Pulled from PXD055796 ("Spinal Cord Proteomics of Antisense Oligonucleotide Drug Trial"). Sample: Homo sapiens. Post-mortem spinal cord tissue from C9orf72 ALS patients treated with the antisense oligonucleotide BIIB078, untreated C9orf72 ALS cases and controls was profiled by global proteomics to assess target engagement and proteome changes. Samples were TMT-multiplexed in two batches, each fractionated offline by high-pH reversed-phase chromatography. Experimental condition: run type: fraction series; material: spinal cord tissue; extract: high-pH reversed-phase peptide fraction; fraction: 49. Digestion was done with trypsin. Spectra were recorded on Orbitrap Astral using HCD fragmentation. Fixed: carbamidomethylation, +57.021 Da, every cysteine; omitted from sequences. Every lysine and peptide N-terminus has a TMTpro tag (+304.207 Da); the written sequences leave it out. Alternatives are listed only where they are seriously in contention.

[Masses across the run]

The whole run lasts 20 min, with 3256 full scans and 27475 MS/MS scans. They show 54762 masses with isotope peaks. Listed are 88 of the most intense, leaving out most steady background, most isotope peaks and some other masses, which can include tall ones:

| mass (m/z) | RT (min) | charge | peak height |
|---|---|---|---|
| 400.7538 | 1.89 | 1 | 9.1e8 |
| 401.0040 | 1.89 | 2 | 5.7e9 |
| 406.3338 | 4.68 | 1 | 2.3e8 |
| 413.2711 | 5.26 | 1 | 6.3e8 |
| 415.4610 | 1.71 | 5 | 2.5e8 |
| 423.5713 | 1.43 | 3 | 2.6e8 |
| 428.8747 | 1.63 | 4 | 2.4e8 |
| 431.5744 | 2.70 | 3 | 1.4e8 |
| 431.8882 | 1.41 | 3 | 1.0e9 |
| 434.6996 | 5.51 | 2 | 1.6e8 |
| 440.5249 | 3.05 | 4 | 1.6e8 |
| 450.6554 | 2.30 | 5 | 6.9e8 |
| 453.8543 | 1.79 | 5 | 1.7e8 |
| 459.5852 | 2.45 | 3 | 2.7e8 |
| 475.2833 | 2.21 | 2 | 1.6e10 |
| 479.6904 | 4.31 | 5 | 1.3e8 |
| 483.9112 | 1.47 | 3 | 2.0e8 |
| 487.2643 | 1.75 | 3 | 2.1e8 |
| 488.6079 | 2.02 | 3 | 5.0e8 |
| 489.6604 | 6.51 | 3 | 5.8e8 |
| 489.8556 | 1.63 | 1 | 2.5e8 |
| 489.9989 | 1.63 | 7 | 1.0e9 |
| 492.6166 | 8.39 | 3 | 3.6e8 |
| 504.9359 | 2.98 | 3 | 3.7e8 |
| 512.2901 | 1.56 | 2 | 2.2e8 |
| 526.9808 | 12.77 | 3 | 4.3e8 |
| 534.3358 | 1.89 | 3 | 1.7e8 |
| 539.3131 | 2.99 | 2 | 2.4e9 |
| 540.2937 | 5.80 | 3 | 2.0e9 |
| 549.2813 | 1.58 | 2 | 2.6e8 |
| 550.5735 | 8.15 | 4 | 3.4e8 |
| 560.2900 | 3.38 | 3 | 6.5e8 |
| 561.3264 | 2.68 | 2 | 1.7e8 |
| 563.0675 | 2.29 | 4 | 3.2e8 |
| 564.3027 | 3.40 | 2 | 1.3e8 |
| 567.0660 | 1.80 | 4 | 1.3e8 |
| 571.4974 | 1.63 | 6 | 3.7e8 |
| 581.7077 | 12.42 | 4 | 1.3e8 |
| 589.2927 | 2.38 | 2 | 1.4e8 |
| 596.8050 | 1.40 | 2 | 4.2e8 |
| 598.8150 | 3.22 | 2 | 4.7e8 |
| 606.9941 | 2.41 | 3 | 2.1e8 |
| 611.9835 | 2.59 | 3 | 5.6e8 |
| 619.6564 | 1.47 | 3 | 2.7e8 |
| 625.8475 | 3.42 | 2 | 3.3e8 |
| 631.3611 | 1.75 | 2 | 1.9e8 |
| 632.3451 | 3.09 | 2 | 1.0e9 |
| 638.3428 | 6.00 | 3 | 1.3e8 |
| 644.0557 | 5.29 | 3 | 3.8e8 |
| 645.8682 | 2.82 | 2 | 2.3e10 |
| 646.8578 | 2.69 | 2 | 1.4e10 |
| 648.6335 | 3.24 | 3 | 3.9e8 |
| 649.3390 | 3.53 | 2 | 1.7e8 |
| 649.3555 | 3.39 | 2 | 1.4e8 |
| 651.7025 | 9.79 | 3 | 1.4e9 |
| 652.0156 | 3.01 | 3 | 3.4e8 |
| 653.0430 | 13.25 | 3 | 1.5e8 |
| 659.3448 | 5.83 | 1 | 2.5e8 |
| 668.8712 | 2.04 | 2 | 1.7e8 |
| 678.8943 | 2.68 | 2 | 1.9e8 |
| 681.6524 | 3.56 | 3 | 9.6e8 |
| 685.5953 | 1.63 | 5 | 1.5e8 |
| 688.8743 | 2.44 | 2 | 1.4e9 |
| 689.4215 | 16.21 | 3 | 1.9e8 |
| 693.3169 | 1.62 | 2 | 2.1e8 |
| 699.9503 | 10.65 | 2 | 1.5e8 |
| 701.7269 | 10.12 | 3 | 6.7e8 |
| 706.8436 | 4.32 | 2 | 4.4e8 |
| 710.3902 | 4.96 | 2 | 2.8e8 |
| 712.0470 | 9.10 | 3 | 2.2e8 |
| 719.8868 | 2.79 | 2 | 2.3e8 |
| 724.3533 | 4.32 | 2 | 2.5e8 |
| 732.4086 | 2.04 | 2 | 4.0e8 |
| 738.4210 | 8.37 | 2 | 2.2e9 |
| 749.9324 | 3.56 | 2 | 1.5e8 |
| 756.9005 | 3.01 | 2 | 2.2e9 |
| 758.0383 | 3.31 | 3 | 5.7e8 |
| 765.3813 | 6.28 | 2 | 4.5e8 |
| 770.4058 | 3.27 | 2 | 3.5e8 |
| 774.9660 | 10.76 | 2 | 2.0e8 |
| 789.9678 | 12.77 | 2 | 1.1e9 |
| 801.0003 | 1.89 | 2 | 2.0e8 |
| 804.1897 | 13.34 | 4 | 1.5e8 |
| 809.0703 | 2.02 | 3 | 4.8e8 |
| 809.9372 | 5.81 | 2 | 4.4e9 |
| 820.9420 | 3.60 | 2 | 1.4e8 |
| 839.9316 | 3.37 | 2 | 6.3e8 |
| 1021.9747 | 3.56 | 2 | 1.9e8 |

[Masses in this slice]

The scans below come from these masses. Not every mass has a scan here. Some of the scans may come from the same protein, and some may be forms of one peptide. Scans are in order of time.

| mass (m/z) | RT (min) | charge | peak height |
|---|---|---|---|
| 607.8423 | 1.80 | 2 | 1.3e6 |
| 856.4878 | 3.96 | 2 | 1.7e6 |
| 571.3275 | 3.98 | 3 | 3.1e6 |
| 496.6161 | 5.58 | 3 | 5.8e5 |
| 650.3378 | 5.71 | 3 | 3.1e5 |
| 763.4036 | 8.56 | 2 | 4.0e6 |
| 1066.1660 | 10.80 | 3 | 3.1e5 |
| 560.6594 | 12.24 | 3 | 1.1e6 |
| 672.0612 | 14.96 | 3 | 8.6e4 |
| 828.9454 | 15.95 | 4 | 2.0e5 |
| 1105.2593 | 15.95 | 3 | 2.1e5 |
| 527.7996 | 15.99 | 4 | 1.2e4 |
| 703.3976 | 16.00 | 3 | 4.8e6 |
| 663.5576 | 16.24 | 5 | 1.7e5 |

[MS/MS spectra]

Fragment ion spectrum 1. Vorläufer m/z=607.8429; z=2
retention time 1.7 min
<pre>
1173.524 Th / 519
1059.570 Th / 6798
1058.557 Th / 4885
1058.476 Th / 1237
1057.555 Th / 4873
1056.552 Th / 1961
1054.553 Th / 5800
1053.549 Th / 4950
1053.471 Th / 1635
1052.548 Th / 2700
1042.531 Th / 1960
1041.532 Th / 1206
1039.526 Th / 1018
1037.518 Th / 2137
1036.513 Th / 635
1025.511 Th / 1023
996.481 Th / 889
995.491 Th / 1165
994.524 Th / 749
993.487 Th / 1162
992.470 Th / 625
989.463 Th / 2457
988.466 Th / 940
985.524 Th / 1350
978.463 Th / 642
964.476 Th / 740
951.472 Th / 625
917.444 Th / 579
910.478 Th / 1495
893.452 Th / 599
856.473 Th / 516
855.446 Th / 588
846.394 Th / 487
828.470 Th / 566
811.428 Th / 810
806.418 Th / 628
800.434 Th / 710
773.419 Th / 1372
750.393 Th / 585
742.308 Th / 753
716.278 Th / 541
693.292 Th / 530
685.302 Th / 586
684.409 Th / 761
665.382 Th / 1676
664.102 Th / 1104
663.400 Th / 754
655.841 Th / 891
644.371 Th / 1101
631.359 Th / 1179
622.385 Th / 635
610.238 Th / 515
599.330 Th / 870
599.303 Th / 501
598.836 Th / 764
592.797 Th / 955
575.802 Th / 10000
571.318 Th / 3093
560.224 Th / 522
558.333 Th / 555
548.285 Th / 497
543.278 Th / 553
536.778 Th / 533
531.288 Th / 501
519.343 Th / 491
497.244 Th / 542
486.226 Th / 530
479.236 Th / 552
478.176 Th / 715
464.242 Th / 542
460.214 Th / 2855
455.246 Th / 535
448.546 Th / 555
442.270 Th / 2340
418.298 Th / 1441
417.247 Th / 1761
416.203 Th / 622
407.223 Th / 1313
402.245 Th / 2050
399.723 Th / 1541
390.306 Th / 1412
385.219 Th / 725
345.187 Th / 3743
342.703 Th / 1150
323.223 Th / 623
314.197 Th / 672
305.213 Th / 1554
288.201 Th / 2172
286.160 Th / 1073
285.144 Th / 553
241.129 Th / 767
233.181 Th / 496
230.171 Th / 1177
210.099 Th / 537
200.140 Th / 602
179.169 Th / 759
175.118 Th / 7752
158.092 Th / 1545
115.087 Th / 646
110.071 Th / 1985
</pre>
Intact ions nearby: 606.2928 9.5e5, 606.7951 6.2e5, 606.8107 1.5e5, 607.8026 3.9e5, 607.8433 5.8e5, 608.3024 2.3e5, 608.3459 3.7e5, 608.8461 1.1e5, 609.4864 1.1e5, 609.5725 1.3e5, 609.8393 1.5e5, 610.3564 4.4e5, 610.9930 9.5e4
Proposed sequence: HEIENLR [low, 50%]; else HELENLR [low, 50%]
From: Inverted formin-2 (INF2, Q27J81) (or a close relative)
Peak identities (first sequence): 110.071 = H immonium; 158.092 = y1-NH3; 175.118 = y1; 288.201 = y2; 305.213 = intact tag; 385.219 = y3-NH3; 402.245 = y3; 407.223 = b4^2+; 442.270 = b1; 455.246 = b5-H2O^2+; 464.242 = b5^2+; 531.288 = y4; 571.318 = b2; 598.836 = prec-H2O^2+; 599.330 = prec-NH3^2+; 644.371 = y5; 684.409 = b3; 773.419 = y6

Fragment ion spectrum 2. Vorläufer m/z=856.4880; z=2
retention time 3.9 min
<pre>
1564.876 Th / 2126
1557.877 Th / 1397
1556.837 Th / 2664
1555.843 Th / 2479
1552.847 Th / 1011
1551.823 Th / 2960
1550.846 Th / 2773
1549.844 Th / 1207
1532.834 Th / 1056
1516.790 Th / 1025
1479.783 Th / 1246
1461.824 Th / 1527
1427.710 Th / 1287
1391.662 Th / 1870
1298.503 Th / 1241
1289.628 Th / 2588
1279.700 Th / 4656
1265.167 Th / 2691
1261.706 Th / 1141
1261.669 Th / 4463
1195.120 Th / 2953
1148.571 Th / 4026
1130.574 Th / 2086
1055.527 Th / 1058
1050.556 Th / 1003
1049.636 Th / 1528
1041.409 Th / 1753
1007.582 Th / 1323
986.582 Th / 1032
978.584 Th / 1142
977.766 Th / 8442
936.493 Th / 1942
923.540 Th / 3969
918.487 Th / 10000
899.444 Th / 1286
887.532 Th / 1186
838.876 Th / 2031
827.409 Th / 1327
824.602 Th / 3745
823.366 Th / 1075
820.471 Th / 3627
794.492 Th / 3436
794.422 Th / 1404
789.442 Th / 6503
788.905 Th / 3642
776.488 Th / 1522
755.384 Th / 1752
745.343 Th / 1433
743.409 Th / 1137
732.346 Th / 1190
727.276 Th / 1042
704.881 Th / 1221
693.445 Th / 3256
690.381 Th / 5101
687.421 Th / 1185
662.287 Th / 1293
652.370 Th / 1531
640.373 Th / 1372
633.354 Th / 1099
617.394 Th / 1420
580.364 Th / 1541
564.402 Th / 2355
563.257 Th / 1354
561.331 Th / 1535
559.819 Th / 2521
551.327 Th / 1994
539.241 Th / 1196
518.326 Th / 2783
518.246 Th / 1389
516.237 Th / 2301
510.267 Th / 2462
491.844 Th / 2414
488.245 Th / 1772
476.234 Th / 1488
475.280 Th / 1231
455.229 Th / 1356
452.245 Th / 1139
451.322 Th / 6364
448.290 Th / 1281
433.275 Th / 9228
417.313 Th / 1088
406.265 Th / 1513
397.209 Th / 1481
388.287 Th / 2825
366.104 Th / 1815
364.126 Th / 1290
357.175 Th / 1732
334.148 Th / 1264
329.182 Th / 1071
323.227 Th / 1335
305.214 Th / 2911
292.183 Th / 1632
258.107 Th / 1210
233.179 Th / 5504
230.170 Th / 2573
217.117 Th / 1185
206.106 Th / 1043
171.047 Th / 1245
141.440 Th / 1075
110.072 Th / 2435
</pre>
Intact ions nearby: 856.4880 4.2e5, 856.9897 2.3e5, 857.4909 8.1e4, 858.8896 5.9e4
Proposed sequence: QQEVETELK [very high, 99%]
From: U1 small nuclear ribonucleoprotein 70 kDa (SNRNP70, P08621)
Peak identities: 305.214 = intact tag; 357.175 = internal QEV; 433.275 = b1; 451.322 = y1; 561.331 = b2; 564.402 = y2; 690.381 = b3; 693.445 = y3; 776.488 = y4-H2O; 789.442 = b4; 794.492 = y4; 918.487 = b5; 923.540 = y5; 1130.574 = b7-H2O; 1148.571 = b7; 1261.669 = b8; 1261.706 = y8-H2O; 1279.700 = y8

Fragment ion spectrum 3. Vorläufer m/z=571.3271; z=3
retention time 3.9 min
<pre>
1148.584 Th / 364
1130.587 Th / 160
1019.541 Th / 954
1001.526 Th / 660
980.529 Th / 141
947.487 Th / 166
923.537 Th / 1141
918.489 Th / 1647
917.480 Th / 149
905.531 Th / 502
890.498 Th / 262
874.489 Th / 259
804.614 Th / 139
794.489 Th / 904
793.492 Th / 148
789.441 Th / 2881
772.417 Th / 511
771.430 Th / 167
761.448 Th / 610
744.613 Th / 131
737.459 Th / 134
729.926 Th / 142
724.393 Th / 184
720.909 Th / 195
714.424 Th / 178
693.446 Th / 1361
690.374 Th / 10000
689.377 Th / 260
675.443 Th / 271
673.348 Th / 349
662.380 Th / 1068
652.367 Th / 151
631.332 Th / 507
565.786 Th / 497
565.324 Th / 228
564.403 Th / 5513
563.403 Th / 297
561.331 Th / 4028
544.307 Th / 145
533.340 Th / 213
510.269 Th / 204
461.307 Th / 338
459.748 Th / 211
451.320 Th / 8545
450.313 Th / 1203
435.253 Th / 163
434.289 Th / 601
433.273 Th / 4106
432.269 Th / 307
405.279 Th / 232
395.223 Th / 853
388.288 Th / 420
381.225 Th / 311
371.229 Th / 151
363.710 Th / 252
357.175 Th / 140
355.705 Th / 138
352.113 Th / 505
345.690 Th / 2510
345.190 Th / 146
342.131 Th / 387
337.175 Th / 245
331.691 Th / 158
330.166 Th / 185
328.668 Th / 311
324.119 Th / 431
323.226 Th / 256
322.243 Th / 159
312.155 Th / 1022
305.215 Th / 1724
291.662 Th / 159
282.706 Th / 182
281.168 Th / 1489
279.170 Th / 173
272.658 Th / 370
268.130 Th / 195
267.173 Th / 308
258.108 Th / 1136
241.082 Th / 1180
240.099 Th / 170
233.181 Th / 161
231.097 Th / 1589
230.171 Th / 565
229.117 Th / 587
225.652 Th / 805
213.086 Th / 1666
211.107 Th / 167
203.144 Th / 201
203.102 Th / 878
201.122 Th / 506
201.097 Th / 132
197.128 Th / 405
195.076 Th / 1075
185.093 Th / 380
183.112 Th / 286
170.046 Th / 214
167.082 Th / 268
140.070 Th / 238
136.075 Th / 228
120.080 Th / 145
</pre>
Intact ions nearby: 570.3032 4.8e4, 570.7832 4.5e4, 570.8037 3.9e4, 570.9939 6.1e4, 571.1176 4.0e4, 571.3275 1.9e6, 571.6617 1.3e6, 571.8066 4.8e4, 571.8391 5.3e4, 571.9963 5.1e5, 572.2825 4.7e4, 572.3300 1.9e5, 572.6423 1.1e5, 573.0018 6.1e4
The same neutral mass as scan 2, in a different charge state and at about the same time. The peaks in common include scan 2's b4, b5, b7, y1, y2, y3, y4 and y5.
Proposed sequence: QQEVETELK [very high, 99%]
From: U1 small nuclear ribonucleoprotein 70 kDa (SNRNP70, P08621)
Peak identities: 201.122 = internal EV-CO; 203.102 = internal ET-CO; 211.107 = internal EV-H2O; 213.086 = internal ET-H2O; 229.117 = internal EV; 231.097 = internal ET; 240.099 = internal QE-H2O; 258.108 = internal QE; 282.706 = y2^2+; 305.215 = intact tag; 312.155 = internal VET-H2O; 330.166 = internal VET; 357.175 = internal QEV; 405.279 = a1; 433.273 = b1; 434.289 = y1-NH3; 451.320 = y1; 533.340 = a2; 544.307 = b2-NH3; 561.331 = b2; 564.403 = y2; 565.324 = prec-H2O^3+; 662.380 = a3; 673.348 = b3-NH3; 690.374 = b3; 693.446 = y3; 761.448 = a4; 771.430 = b4-H2O; 772.417 = b4-NH3; 789.441 = b4; 794.489 = y4; 905.531 = y5-H2O; 918.489 = b5; 923.537 = y5; 1001.526 = b6-H2O; 1019.541 = b6; 1148.584 = b7

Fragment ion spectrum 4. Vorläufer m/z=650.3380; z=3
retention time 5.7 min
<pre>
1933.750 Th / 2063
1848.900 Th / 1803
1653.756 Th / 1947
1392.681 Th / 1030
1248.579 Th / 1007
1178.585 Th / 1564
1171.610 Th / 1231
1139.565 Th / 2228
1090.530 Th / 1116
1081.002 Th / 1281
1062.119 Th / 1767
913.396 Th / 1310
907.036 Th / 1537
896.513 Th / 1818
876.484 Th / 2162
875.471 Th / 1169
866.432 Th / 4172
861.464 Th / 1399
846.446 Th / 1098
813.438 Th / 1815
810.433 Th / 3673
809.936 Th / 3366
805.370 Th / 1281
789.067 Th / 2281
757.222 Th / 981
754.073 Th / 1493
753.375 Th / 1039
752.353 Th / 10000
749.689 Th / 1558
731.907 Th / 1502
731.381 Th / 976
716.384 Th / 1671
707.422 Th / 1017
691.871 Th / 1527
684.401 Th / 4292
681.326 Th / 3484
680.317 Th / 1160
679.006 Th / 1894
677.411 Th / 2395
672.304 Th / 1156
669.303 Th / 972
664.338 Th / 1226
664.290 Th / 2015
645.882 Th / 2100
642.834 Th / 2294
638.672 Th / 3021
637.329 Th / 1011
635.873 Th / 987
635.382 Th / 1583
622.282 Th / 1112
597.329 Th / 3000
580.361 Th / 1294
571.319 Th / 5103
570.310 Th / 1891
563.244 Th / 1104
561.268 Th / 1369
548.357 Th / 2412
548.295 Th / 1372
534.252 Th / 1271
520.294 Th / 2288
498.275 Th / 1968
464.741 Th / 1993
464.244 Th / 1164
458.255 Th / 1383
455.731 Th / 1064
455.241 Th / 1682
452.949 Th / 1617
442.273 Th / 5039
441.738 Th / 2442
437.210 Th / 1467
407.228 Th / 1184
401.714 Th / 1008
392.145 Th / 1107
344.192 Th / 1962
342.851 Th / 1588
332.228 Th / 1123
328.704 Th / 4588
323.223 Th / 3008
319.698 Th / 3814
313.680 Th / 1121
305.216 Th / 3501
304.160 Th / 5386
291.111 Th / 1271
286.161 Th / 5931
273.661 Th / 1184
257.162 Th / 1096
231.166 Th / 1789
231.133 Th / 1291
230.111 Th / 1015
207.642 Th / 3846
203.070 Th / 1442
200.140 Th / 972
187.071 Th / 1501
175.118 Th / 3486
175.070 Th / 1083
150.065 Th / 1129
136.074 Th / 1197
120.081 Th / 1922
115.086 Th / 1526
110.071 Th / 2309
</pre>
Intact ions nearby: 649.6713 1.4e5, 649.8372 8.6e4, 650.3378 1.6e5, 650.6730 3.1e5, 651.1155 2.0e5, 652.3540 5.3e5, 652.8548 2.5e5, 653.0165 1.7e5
Proposed sequence: HEIEN[Deamidated]LRAFTEER [high, 90%]
From: Inverted formin-2 (INF2, Q27J81)
Peak identities: 110.071 = H immonium; 120.081 = F immonium; 175.118 = y1; 286.161 = b2^2+; 304.160 = y2; 305.216 = intact tag; 407.228 = b4^2+; 442.273 = b1; 455.731 = b5-H2O^2+; 464.741 = b5^2+; 534.252 = y4; 571.319 = b2; 664.290 = y5-NH3; 681.326 = y5; 684.401 = b3; 752.353 = y6; 813.438 = b4; 1248.579 = y10-NH3

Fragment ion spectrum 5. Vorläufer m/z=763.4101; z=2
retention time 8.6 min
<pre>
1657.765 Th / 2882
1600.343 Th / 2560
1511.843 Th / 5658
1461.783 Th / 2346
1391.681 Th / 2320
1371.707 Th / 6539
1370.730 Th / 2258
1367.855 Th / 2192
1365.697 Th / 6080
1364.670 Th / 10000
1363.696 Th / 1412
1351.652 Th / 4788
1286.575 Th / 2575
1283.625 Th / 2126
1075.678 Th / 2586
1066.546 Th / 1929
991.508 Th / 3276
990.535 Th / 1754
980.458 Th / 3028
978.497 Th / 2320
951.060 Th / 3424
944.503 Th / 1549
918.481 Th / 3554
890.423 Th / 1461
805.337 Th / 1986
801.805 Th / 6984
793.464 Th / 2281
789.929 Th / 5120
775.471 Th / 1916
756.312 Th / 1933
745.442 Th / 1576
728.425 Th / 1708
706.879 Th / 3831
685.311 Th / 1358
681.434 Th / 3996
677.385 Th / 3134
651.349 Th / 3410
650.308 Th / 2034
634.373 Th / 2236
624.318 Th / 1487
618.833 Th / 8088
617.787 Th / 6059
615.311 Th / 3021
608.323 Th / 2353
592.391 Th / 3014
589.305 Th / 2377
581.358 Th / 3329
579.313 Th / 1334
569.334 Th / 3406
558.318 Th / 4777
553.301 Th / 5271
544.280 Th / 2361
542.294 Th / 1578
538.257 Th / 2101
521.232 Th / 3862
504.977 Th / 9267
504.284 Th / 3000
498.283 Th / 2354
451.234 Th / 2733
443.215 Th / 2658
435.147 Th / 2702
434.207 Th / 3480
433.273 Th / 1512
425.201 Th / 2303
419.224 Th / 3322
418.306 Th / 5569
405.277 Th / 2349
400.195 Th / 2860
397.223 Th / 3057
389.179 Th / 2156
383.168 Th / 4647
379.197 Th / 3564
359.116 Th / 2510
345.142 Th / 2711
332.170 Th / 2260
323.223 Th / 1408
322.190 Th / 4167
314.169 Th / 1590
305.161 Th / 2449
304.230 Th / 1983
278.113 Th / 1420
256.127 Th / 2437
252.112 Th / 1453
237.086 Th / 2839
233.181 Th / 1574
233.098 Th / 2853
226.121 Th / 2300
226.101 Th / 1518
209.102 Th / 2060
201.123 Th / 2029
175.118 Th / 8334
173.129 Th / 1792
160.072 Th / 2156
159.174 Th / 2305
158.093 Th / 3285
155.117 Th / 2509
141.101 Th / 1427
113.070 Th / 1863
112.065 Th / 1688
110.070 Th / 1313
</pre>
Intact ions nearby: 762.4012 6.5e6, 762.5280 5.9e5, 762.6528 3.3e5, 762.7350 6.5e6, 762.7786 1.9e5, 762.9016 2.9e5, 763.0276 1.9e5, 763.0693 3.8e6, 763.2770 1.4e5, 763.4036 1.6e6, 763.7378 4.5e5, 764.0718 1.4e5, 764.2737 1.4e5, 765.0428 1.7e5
Proposed sequence: QLEAELSEFR [high, 90%]
From: Nesprin-3 (SYNE3, Q6ZMZ3)
Peak identities: 158.093 = y1-NH3; 175.118 = y1; 305.161 = y2-NH3; 322.190 = y2; 405.277 = a1; 433.273 = b1; 434.207 = y3-NH3; 451.234 = y3; 521.232 = y4-NH3; 538.257 = y4; 651.349 = y5; 728.425 = b4-H2O; 980.458 = y8

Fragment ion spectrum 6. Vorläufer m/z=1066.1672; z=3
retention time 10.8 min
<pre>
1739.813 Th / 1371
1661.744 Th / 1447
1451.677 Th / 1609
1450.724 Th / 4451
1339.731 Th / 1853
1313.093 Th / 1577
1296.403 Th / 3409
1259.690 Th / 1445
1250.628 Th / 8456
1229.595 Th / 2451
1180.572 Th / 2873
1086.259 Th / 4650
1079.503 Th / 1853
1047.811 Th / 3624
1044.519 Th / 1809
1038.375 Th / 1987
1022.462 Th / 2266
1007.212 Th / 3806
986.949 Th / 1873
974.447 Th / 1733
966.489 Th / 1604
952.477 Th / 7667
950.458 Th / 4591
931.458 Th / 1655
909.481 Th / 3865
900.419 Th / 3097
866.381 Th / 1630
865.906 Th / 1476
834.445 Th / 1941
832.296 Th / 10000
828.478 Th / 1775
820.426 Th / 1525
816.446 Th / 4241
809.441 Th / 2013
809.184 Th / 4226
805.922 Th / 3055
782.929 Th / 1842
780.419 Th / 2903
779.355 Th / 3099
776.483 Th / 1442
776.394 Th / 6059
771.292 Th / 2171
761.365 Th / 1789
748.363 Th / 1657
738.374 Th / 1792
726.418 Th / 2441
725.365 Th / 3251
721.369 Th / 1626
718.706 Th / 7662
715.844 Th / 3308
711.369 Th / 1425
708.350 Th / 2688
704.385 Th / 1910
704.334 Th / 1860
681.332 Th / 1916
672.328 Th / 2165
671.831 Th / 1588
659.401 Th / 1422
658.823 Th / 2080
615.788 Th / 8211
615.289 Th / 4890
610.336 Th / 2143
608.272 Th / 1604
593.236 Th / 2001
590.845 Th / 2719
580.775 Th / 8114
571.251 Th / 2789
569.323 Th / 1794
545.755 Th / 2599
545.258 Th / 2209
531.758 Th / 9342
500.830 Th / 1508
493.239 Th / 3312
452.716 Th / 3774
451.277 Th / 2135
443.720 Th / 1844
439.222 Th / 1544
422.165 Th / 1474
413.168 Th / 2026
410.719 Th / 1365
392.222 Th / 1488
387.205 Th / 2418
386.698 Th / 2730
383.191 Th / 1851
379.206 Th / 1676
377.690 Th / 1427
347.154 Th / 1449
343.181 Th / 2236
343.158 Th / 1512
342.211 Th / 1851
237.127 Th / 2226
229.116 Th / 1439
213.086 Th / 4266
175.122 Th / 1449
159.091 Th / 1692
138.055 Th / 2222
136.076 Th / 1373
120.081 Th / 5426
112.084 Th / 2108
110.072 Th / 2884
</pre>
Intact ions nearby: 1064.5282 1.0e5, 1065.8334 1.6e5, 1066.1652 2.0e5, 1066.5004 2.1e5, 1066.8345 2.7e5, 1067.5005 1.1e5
Proposed sequence: EHNSMWASLSSPDAEAVEPDFSSIER picked at isotope +1 [low, 60%]
From: Inverted formin-2 (INF2, Q27J81), if the peptide is right
Peak identities: 110.072 = H immonium; 120.081 = F immonium; 159.091 = W immonium; 175.122 = y1; 343.181 = b3^2+; 377.690 = b4-H2O^2+; 386.698 = b4^2+; 413.168 = internal PDAE; 545.258 = b6^2+; 545.755 = b6^2+ iso1; 580.775 = b7^2+; 615.289 = b8-H2O^2+; 615.788 = b8-NH3^2+; 671.831 = b9-H2O^2+; 672.328 = b9-NH3^2+; 715.844 = b10-NH3^2+; 738.374 = y6; 865.906 = y16-H2O^2+; 866.381 = y16-NH3^2+; 900.419 = b14-H2O^2+; 950.458 = y8; 1079.503 = y9; 1313.093 = y24^2+; 1661.744 = y15

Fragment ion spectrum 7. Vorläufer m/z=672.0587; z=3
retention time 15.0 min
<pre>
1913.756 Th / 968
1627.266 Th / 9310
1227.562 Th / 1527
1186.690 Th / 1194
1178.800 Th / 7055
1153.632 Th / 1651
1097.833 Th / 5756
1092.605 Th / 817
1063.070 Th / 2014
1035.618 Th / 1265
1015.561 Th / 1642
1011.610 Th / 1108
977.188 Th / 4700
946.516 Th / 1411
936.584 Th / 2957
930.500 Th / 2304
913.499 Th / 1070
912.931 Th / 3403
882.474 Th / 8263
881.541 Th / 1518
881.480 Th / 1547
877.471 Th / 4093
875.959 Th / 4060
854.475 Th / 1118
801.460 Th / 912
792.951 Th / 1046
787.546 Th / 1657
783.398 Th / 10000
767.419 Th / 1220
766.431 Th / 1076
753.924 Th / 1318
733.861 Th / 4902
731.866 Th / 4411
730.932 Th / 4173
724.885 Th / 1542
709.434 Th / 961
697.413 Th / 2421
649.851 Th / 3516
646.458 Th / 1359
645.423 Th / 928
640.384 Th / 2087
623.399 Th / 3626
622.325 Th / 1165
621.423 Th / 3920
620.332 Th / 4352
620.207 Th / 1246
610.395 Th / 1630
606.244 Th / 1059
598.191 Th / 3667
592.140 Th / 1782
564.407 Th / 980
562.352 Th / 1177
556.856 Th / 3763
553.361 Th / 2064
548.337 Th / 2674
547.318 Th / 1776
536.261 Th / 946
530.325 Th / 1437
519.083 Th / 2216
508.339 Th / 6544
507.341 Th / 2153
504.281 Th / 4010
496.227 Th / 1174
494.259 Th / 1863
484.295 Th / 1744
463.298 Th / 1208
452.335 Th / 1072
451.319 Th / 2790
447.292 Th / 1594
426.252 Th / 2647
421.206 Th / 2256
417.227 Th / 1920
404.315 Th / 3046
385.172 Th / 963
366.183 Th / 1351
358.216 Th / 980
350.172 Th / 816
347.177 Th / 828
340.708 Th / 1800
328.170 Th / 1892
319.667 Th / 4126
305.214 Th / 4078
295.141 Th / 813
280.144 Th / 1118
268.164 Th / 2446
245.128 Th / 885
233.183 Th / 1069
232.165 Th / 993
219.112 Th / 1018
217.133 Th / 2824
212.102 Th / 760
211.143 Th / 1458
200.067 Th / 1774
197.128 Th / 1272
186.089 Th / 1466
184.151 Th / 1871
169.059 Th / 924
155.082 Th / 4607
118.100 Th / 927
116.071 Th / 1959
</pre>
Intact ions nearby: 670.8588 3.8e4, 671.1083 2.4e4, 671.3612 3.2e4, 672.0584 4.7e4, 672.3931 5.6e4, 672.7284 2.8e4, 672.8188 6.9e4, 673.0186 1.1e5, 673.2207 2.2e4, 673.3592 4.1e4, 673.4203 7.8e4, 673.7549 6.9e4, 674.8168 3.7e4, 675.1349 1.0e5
Proposed sequence: WEYVPLGPFLGK [very high, 99%]
From: Fumarylacetoacetase (FAH, P16930)
Peak identities: 305.214 = intact tag; 451.319 = y1; 463.298 = a1; 508.339 = y2; 620.332 = b2; 621.423 = y3; 753.924 = y11-NH3^2+; 783.398 = b3; 854.475 = a4; 882.474 = b4; 1092.605 = b6

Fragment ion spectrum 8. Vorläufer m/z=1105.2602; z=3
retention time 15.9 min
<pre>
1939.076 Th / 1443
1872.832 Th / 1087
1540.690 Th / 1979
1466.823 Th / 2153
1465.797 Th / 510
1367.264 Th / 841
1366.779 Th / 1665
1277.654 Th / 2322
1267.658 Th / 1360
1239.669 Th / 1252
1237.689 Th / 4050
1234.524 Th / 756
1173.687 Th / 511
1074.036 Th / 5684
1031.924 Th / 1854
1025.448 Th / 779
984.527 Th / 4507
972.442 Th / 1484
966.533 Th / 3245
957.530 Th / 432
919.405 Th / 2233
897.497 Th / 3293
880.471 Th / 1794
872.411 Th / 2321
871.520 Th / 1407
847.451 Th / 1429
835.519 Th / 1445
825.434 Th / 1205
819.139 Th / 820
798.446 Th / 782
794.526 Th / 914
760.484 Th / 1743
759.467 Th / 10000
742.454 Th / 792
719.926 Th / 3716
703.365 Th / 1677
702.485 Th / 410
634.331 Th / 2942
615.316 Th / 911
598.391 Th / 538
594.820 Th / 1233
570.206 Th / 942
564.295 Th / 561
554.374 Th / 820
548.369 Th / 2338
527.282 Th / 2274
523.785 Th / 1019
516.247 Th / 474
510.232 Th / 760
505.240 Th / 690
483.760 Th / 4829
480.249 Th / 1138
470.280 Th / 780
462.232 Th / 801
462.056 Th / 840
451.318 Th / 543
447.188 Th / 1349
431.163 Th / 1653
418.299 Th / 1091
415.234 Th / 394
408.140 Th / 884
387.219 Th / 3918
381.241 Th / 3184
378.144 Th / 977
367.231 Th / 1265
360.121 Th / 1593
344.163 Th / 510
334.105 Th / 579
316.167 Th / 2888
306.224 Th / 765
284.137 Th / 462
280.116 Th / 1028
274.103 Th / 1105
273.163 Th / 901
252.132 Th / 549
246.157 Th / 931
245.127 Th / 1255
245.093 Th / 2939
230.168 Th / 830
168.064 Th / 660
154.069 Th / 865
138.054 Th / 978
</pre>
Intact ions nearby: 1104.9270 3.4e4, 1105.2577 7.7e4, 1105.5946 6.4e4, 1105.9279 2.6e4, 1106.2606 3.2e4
Proposed sequence: SFGTTVSPWVVPMDALM[Oxidation]PFAVPNPK picked at isotope +1 [moderate, 70%]; else SFGTTVSPWVVPM[Oxidation]DALMPFAVPNPK picked at isotope +1 [very low, 15%]
From: Fumarylacetoacetase (FAH, P16930)
Peak identities (first sequence): 316.167 = internal PFA; 415.234 = internal PFAV; 447.188 = internal DALM[Oxidation]; 451.318 = y1; 548.369 = y2; 759.467 = y4; 897.497 = b6; 984.527 = b7; 1173.687 = y8; 1239.669 = a9; 1267.658 = b9; 1465.797 = b11

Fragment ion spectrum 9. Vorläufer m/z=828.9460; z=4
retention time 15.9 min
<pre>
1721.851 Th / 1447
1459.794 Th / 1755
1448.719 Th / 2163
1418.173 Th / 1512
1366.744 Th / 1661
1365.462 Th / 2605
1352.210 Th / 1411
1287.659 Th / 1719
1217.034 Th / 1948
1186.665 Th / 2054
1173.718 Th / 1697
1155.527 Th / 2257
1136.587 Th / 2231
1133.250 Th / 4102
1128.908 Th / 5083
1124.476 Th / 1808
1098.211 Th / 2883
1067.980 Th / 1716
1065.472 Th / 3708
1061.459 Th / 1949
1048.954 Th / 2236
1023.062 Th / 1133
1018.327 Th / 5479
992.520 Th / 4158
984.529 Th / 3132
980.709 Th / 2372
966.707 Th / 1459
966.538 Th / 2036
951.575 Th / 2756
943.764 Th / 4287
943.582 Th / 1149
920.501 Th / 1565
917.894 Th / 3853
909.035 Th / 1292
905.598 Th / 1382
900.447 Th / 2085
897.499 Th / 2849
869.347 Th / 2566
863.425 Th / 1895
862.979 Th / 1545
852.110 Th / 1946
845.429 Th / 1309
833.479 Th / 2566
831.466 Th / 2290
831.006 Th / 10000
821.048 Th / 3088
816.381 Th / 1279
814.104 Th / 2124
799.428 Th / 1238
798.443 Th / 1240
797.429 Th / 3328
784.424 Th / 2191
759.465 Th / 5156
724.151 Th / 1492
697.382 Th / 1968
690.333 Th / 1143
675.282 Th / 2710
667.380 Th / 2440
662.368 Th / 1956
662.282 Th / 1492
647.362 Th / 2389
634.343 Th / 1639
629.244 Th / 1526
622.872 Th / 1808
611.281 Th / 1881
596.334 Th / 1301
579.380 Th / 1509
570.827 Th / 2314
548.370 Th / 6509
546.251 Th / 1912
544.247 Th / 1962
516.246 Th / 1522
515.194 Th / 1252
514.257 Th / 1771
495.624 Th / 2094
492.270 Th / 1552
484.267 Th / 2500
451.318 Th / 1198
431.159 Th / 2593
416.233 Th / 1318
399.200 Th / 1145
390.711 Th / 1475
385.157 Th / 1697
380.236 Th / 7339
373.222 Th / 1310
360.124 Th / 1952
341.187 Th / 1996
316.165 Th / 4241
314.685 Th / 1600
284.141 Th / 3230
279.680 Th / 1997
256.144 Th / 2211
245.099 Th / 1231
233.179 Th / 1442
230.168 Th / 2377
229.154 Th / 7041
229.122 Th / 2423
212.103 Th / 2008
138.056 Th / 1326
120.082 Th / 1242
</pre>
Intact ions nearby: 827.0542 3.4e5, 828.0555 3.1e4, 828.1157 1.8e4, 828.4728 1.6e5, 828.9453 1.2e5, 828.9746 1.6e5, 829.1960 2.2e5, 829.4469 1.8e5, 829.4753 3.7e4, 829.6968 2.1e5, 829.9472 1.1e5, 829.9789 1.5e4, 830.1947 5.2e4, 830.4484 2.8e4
Proposed sequence: SFGTTVSPWVVPMDALM[Oxidation]PFAVPNPK [low, 50%]; else SFGTTVSPWVVPM[Oxidation]DALMPFAVPNPK [low, 40%]
From: Fumarylacetoacetase (FAH, P16930)
Peak identities (first sequence): 120.082 = F immonium; 380.236 = y4^2+; 451.318 = y1; 548.370 = y2; 596.334 = b3; 697.382 = b4; 759.465 = y4; 897.499 = b6; 984.529 = b7

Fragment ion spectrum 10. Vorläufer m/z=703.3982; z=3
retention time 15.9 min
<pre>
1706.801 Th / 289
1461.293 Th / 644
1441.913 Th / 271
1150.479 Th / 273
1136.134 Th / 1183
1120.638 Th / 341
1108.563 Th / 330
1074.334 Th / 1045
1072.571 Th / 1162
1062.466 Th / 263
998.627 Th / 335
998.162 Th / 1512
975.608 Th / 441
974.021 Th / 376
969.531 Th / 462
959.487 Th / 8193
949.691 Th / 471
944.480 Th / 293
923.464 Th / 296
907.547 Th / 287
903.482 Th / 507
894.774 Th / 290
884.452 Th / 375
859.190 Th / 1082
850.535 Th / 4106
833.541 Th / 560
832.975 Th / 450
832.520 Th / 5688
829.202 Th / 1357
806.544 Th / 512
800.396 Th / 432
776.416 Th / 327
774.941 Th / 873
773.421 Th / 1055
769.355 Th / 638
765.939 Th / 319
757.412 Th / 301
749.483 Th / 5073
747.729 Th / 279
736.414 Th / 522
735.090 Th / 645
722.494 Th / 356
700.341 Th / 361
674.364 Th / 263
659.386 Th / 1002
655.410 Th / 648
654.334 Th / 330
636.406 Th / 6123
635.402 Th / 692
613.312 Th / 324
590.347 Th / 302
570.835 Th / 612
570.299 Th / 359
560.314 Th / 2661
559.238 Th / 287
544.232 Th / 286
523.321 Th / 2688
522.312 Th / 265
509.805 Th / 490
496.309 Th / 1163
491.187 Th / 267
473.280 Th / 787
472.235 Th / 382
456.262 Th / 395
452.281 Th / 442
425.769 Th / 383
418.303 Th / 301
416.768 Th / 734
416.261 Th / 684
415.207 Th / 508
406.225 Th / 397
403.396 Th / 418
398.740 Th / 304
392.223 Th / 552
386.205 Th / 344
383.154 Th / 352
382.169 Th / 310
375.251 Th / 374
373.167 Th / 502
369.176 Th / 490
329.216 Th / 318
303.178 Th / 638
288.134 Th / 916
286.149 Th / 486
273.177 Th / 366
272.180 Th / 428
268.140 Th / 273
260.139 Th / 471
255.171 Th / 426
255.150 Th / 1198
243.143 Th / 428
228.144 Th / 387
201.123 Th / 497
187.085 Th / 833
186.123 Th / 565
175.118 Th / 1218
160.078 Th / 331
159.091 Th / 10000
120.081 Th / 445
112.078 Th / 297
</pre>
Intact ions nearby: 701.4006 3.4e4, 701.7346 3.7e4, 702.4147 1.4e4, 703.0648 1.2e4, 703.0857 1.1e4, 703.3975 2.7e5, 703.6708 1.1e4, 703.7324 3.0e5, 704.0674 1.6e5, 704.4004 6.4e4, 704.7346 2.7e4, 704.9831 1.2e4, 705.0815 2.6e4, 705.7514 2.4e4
Proposed sequence: FALITWIGENVSGLQR [very high, 99%]
From: Coactosin-like protein (COTL1, Q14019)
Peak identities: 120.081 = F immonium; 159.091 = W immonium; 175.118 = y1; 260.139 = internal TW-CO; 286.149 = y2-NH3; 288.134 = internal TW; 303.178 = y2; 386.205 = internal SGLQ; 416.261 = y3; 452.281 = b1; 456.262 = y4-NH3; 473.280 = y4; 523.321 = b2; 560.314 = y5; 636.406 = b3; 659.386 = y6; 749.483 = b4; 773.421 = y7; 832.520 = b5-H2O; 850.535 = b5; 884.452 = y8-H2O; 959.487 = y9; 1072.571 = y10

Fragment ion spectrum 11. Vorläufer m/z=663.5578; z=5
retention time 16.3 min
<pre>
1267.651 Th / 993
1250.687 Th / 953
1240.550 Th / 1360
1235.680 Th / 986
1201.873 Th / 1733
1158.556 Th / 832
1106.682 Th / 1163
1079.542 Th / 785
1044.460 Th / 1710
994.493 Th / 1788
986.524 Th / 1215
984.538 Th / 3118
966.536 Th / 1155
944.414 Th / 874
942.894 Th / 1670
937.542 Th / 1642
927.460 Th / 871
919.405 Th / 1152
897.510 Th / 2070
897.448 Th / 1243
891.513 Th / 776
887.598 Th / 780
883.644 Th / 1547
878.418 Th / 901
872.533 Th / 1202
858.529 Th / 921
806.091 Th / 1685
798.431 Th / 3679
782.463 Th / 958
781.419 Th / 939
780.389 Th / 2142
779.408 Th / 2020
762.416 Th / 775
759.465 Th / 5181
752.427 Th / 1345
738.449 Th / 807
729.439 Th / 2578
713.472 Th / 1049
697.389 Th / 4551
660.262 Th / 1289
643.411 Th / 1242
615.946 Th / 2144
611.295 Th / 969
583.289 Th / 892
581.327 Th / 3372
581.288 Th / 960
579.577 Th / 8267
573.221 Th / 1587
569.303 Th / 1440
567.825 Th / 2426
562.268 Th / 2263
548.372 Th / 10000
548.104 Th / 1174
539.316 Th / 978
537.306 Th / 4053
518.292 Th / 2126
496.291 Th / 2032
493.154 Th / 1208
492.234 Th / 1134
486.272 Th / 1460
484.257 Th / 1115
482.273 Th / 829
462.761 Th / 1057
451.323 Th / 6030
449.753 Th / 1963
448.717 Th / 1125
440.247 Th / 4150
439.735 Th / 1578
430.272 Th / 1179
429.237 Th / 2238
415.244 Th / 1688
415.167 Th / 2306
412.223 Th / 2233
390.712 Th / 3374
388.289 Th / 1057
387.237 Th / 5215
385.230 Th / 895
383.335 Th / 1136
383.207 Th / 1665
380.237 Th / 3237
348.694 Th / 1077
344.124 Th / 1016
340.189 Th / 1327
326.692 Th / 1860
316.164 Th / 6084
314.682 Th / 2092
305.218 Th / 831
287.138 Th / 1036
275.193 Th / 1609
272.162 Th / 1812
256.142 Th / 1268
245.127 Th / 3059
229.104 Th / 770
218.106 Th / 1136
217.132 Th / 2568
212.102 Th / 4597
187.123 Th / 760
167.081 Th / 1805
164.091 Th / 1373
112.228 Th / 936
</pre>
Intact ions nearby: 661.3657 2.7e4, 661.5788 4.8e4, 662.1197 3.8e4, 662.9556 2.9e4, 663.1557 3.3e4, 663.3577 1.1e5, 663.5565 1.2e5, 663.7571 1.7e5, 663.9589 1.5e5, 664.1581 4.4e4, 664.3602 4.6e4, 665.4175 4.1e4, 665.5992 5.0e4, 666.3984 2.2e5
Proposed sequence: SFGTTVSPWVVPMDALM[Oxidation]PFAVPNPK picked at isotope +1 [low, 40%]; else SFGTTVSPWVVPM[Oxidation]DALMPFAVPNPK picked at isotope +1 [very low, 30%]; else SFGTTVSPWVVP[Oxidation]MDALMPFAVPNPK picked at isotope +1 [very low, 5%]; else SFGTTVSPWVVPMDALMP[Oxidation]FAVPNPK picked at isotope +1 [very low, 5%]
From: Fumarylacetoacetase (FAH, P16930)
Peak identities (first sequence): 316.164 = internal PFA; 344.124 = internal PMD; 380.237 = y4^2+; 383.207 = internal PWV; 415.167 = internal PMDA; 451.323 = y1; 482.273 = internal PWVV; 539.316 = b2; 548.372 = y2; 697.389 = b4; 759.465 = y4; 798.431 = b5; 858.529 = y5; 897.510 = b6; 966.536 = b7-H2O; 984.538 = b7; 1267.651 = b9

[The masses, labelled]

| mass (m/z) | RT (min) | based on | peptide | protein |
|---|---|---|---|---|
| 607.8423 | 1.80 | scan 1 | HEIENLR (I or L uncertain) | INF2 (or a close relative) |
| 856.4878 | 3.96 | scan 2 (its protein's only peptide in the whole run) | QQEVETELK | SNRNP70 (rests on one peptide) |
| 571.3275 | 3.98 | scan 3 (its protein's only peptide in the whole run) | QQEVETELK | SNRNP70 (rests on one peptide) |
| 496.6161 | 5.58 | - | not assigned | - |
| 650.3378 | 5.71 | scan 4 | HEIEN[Deamidated]LRAFTEER | INF2 |
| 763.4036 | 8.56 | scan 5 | QLEAELSEFR | SYNE3 |
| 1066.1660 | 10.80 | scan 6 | EHNSMWASLSSPDAEAVEPDFSSIER picked at isotope +1 (uncertain) | INF2, if the peptide is right |
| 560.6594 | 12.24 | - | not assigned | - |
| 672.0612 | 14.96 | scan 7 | WEYVPLGPFLGK | FAH |
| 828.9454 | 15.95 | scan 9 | SFGTTVSPWVVPMDALM[Oxidation]PFAVPNPK (site uncertain) | FAH |
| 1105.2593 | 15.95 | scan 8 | SFGTTVSPWVVPMDALM[Oxidation]PFAVPNPK picked at isotope +1 (site uncertain) | FAH |
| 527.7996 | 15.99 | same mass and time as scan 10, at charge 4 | FALITWIGENVSGLQR | COTL1 |
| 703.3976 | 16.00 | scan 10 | FALITWIGENVSGLQR | COTL1 |
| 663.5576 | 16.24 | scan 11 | SFGTTVSPWVVPMDALM[Oxidation]PFAVPNPK picked at isotope +1 (site uncertain) | FAH |

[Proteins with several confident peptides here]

- Scans 1 and 4: 2 peptides of Inverted formin-2 (INF2, Q27J81). These scans cover residues 683-695 of its 1249 residues. 1 of the peptides could also come from a close relative. Scan 6 may belong here too.
- Scans 7, 8, 9 and 11: 2 peptides of Fumarylacetoacetase (FAH, P16930). These scans cover residues 242-278 of its 419 residues.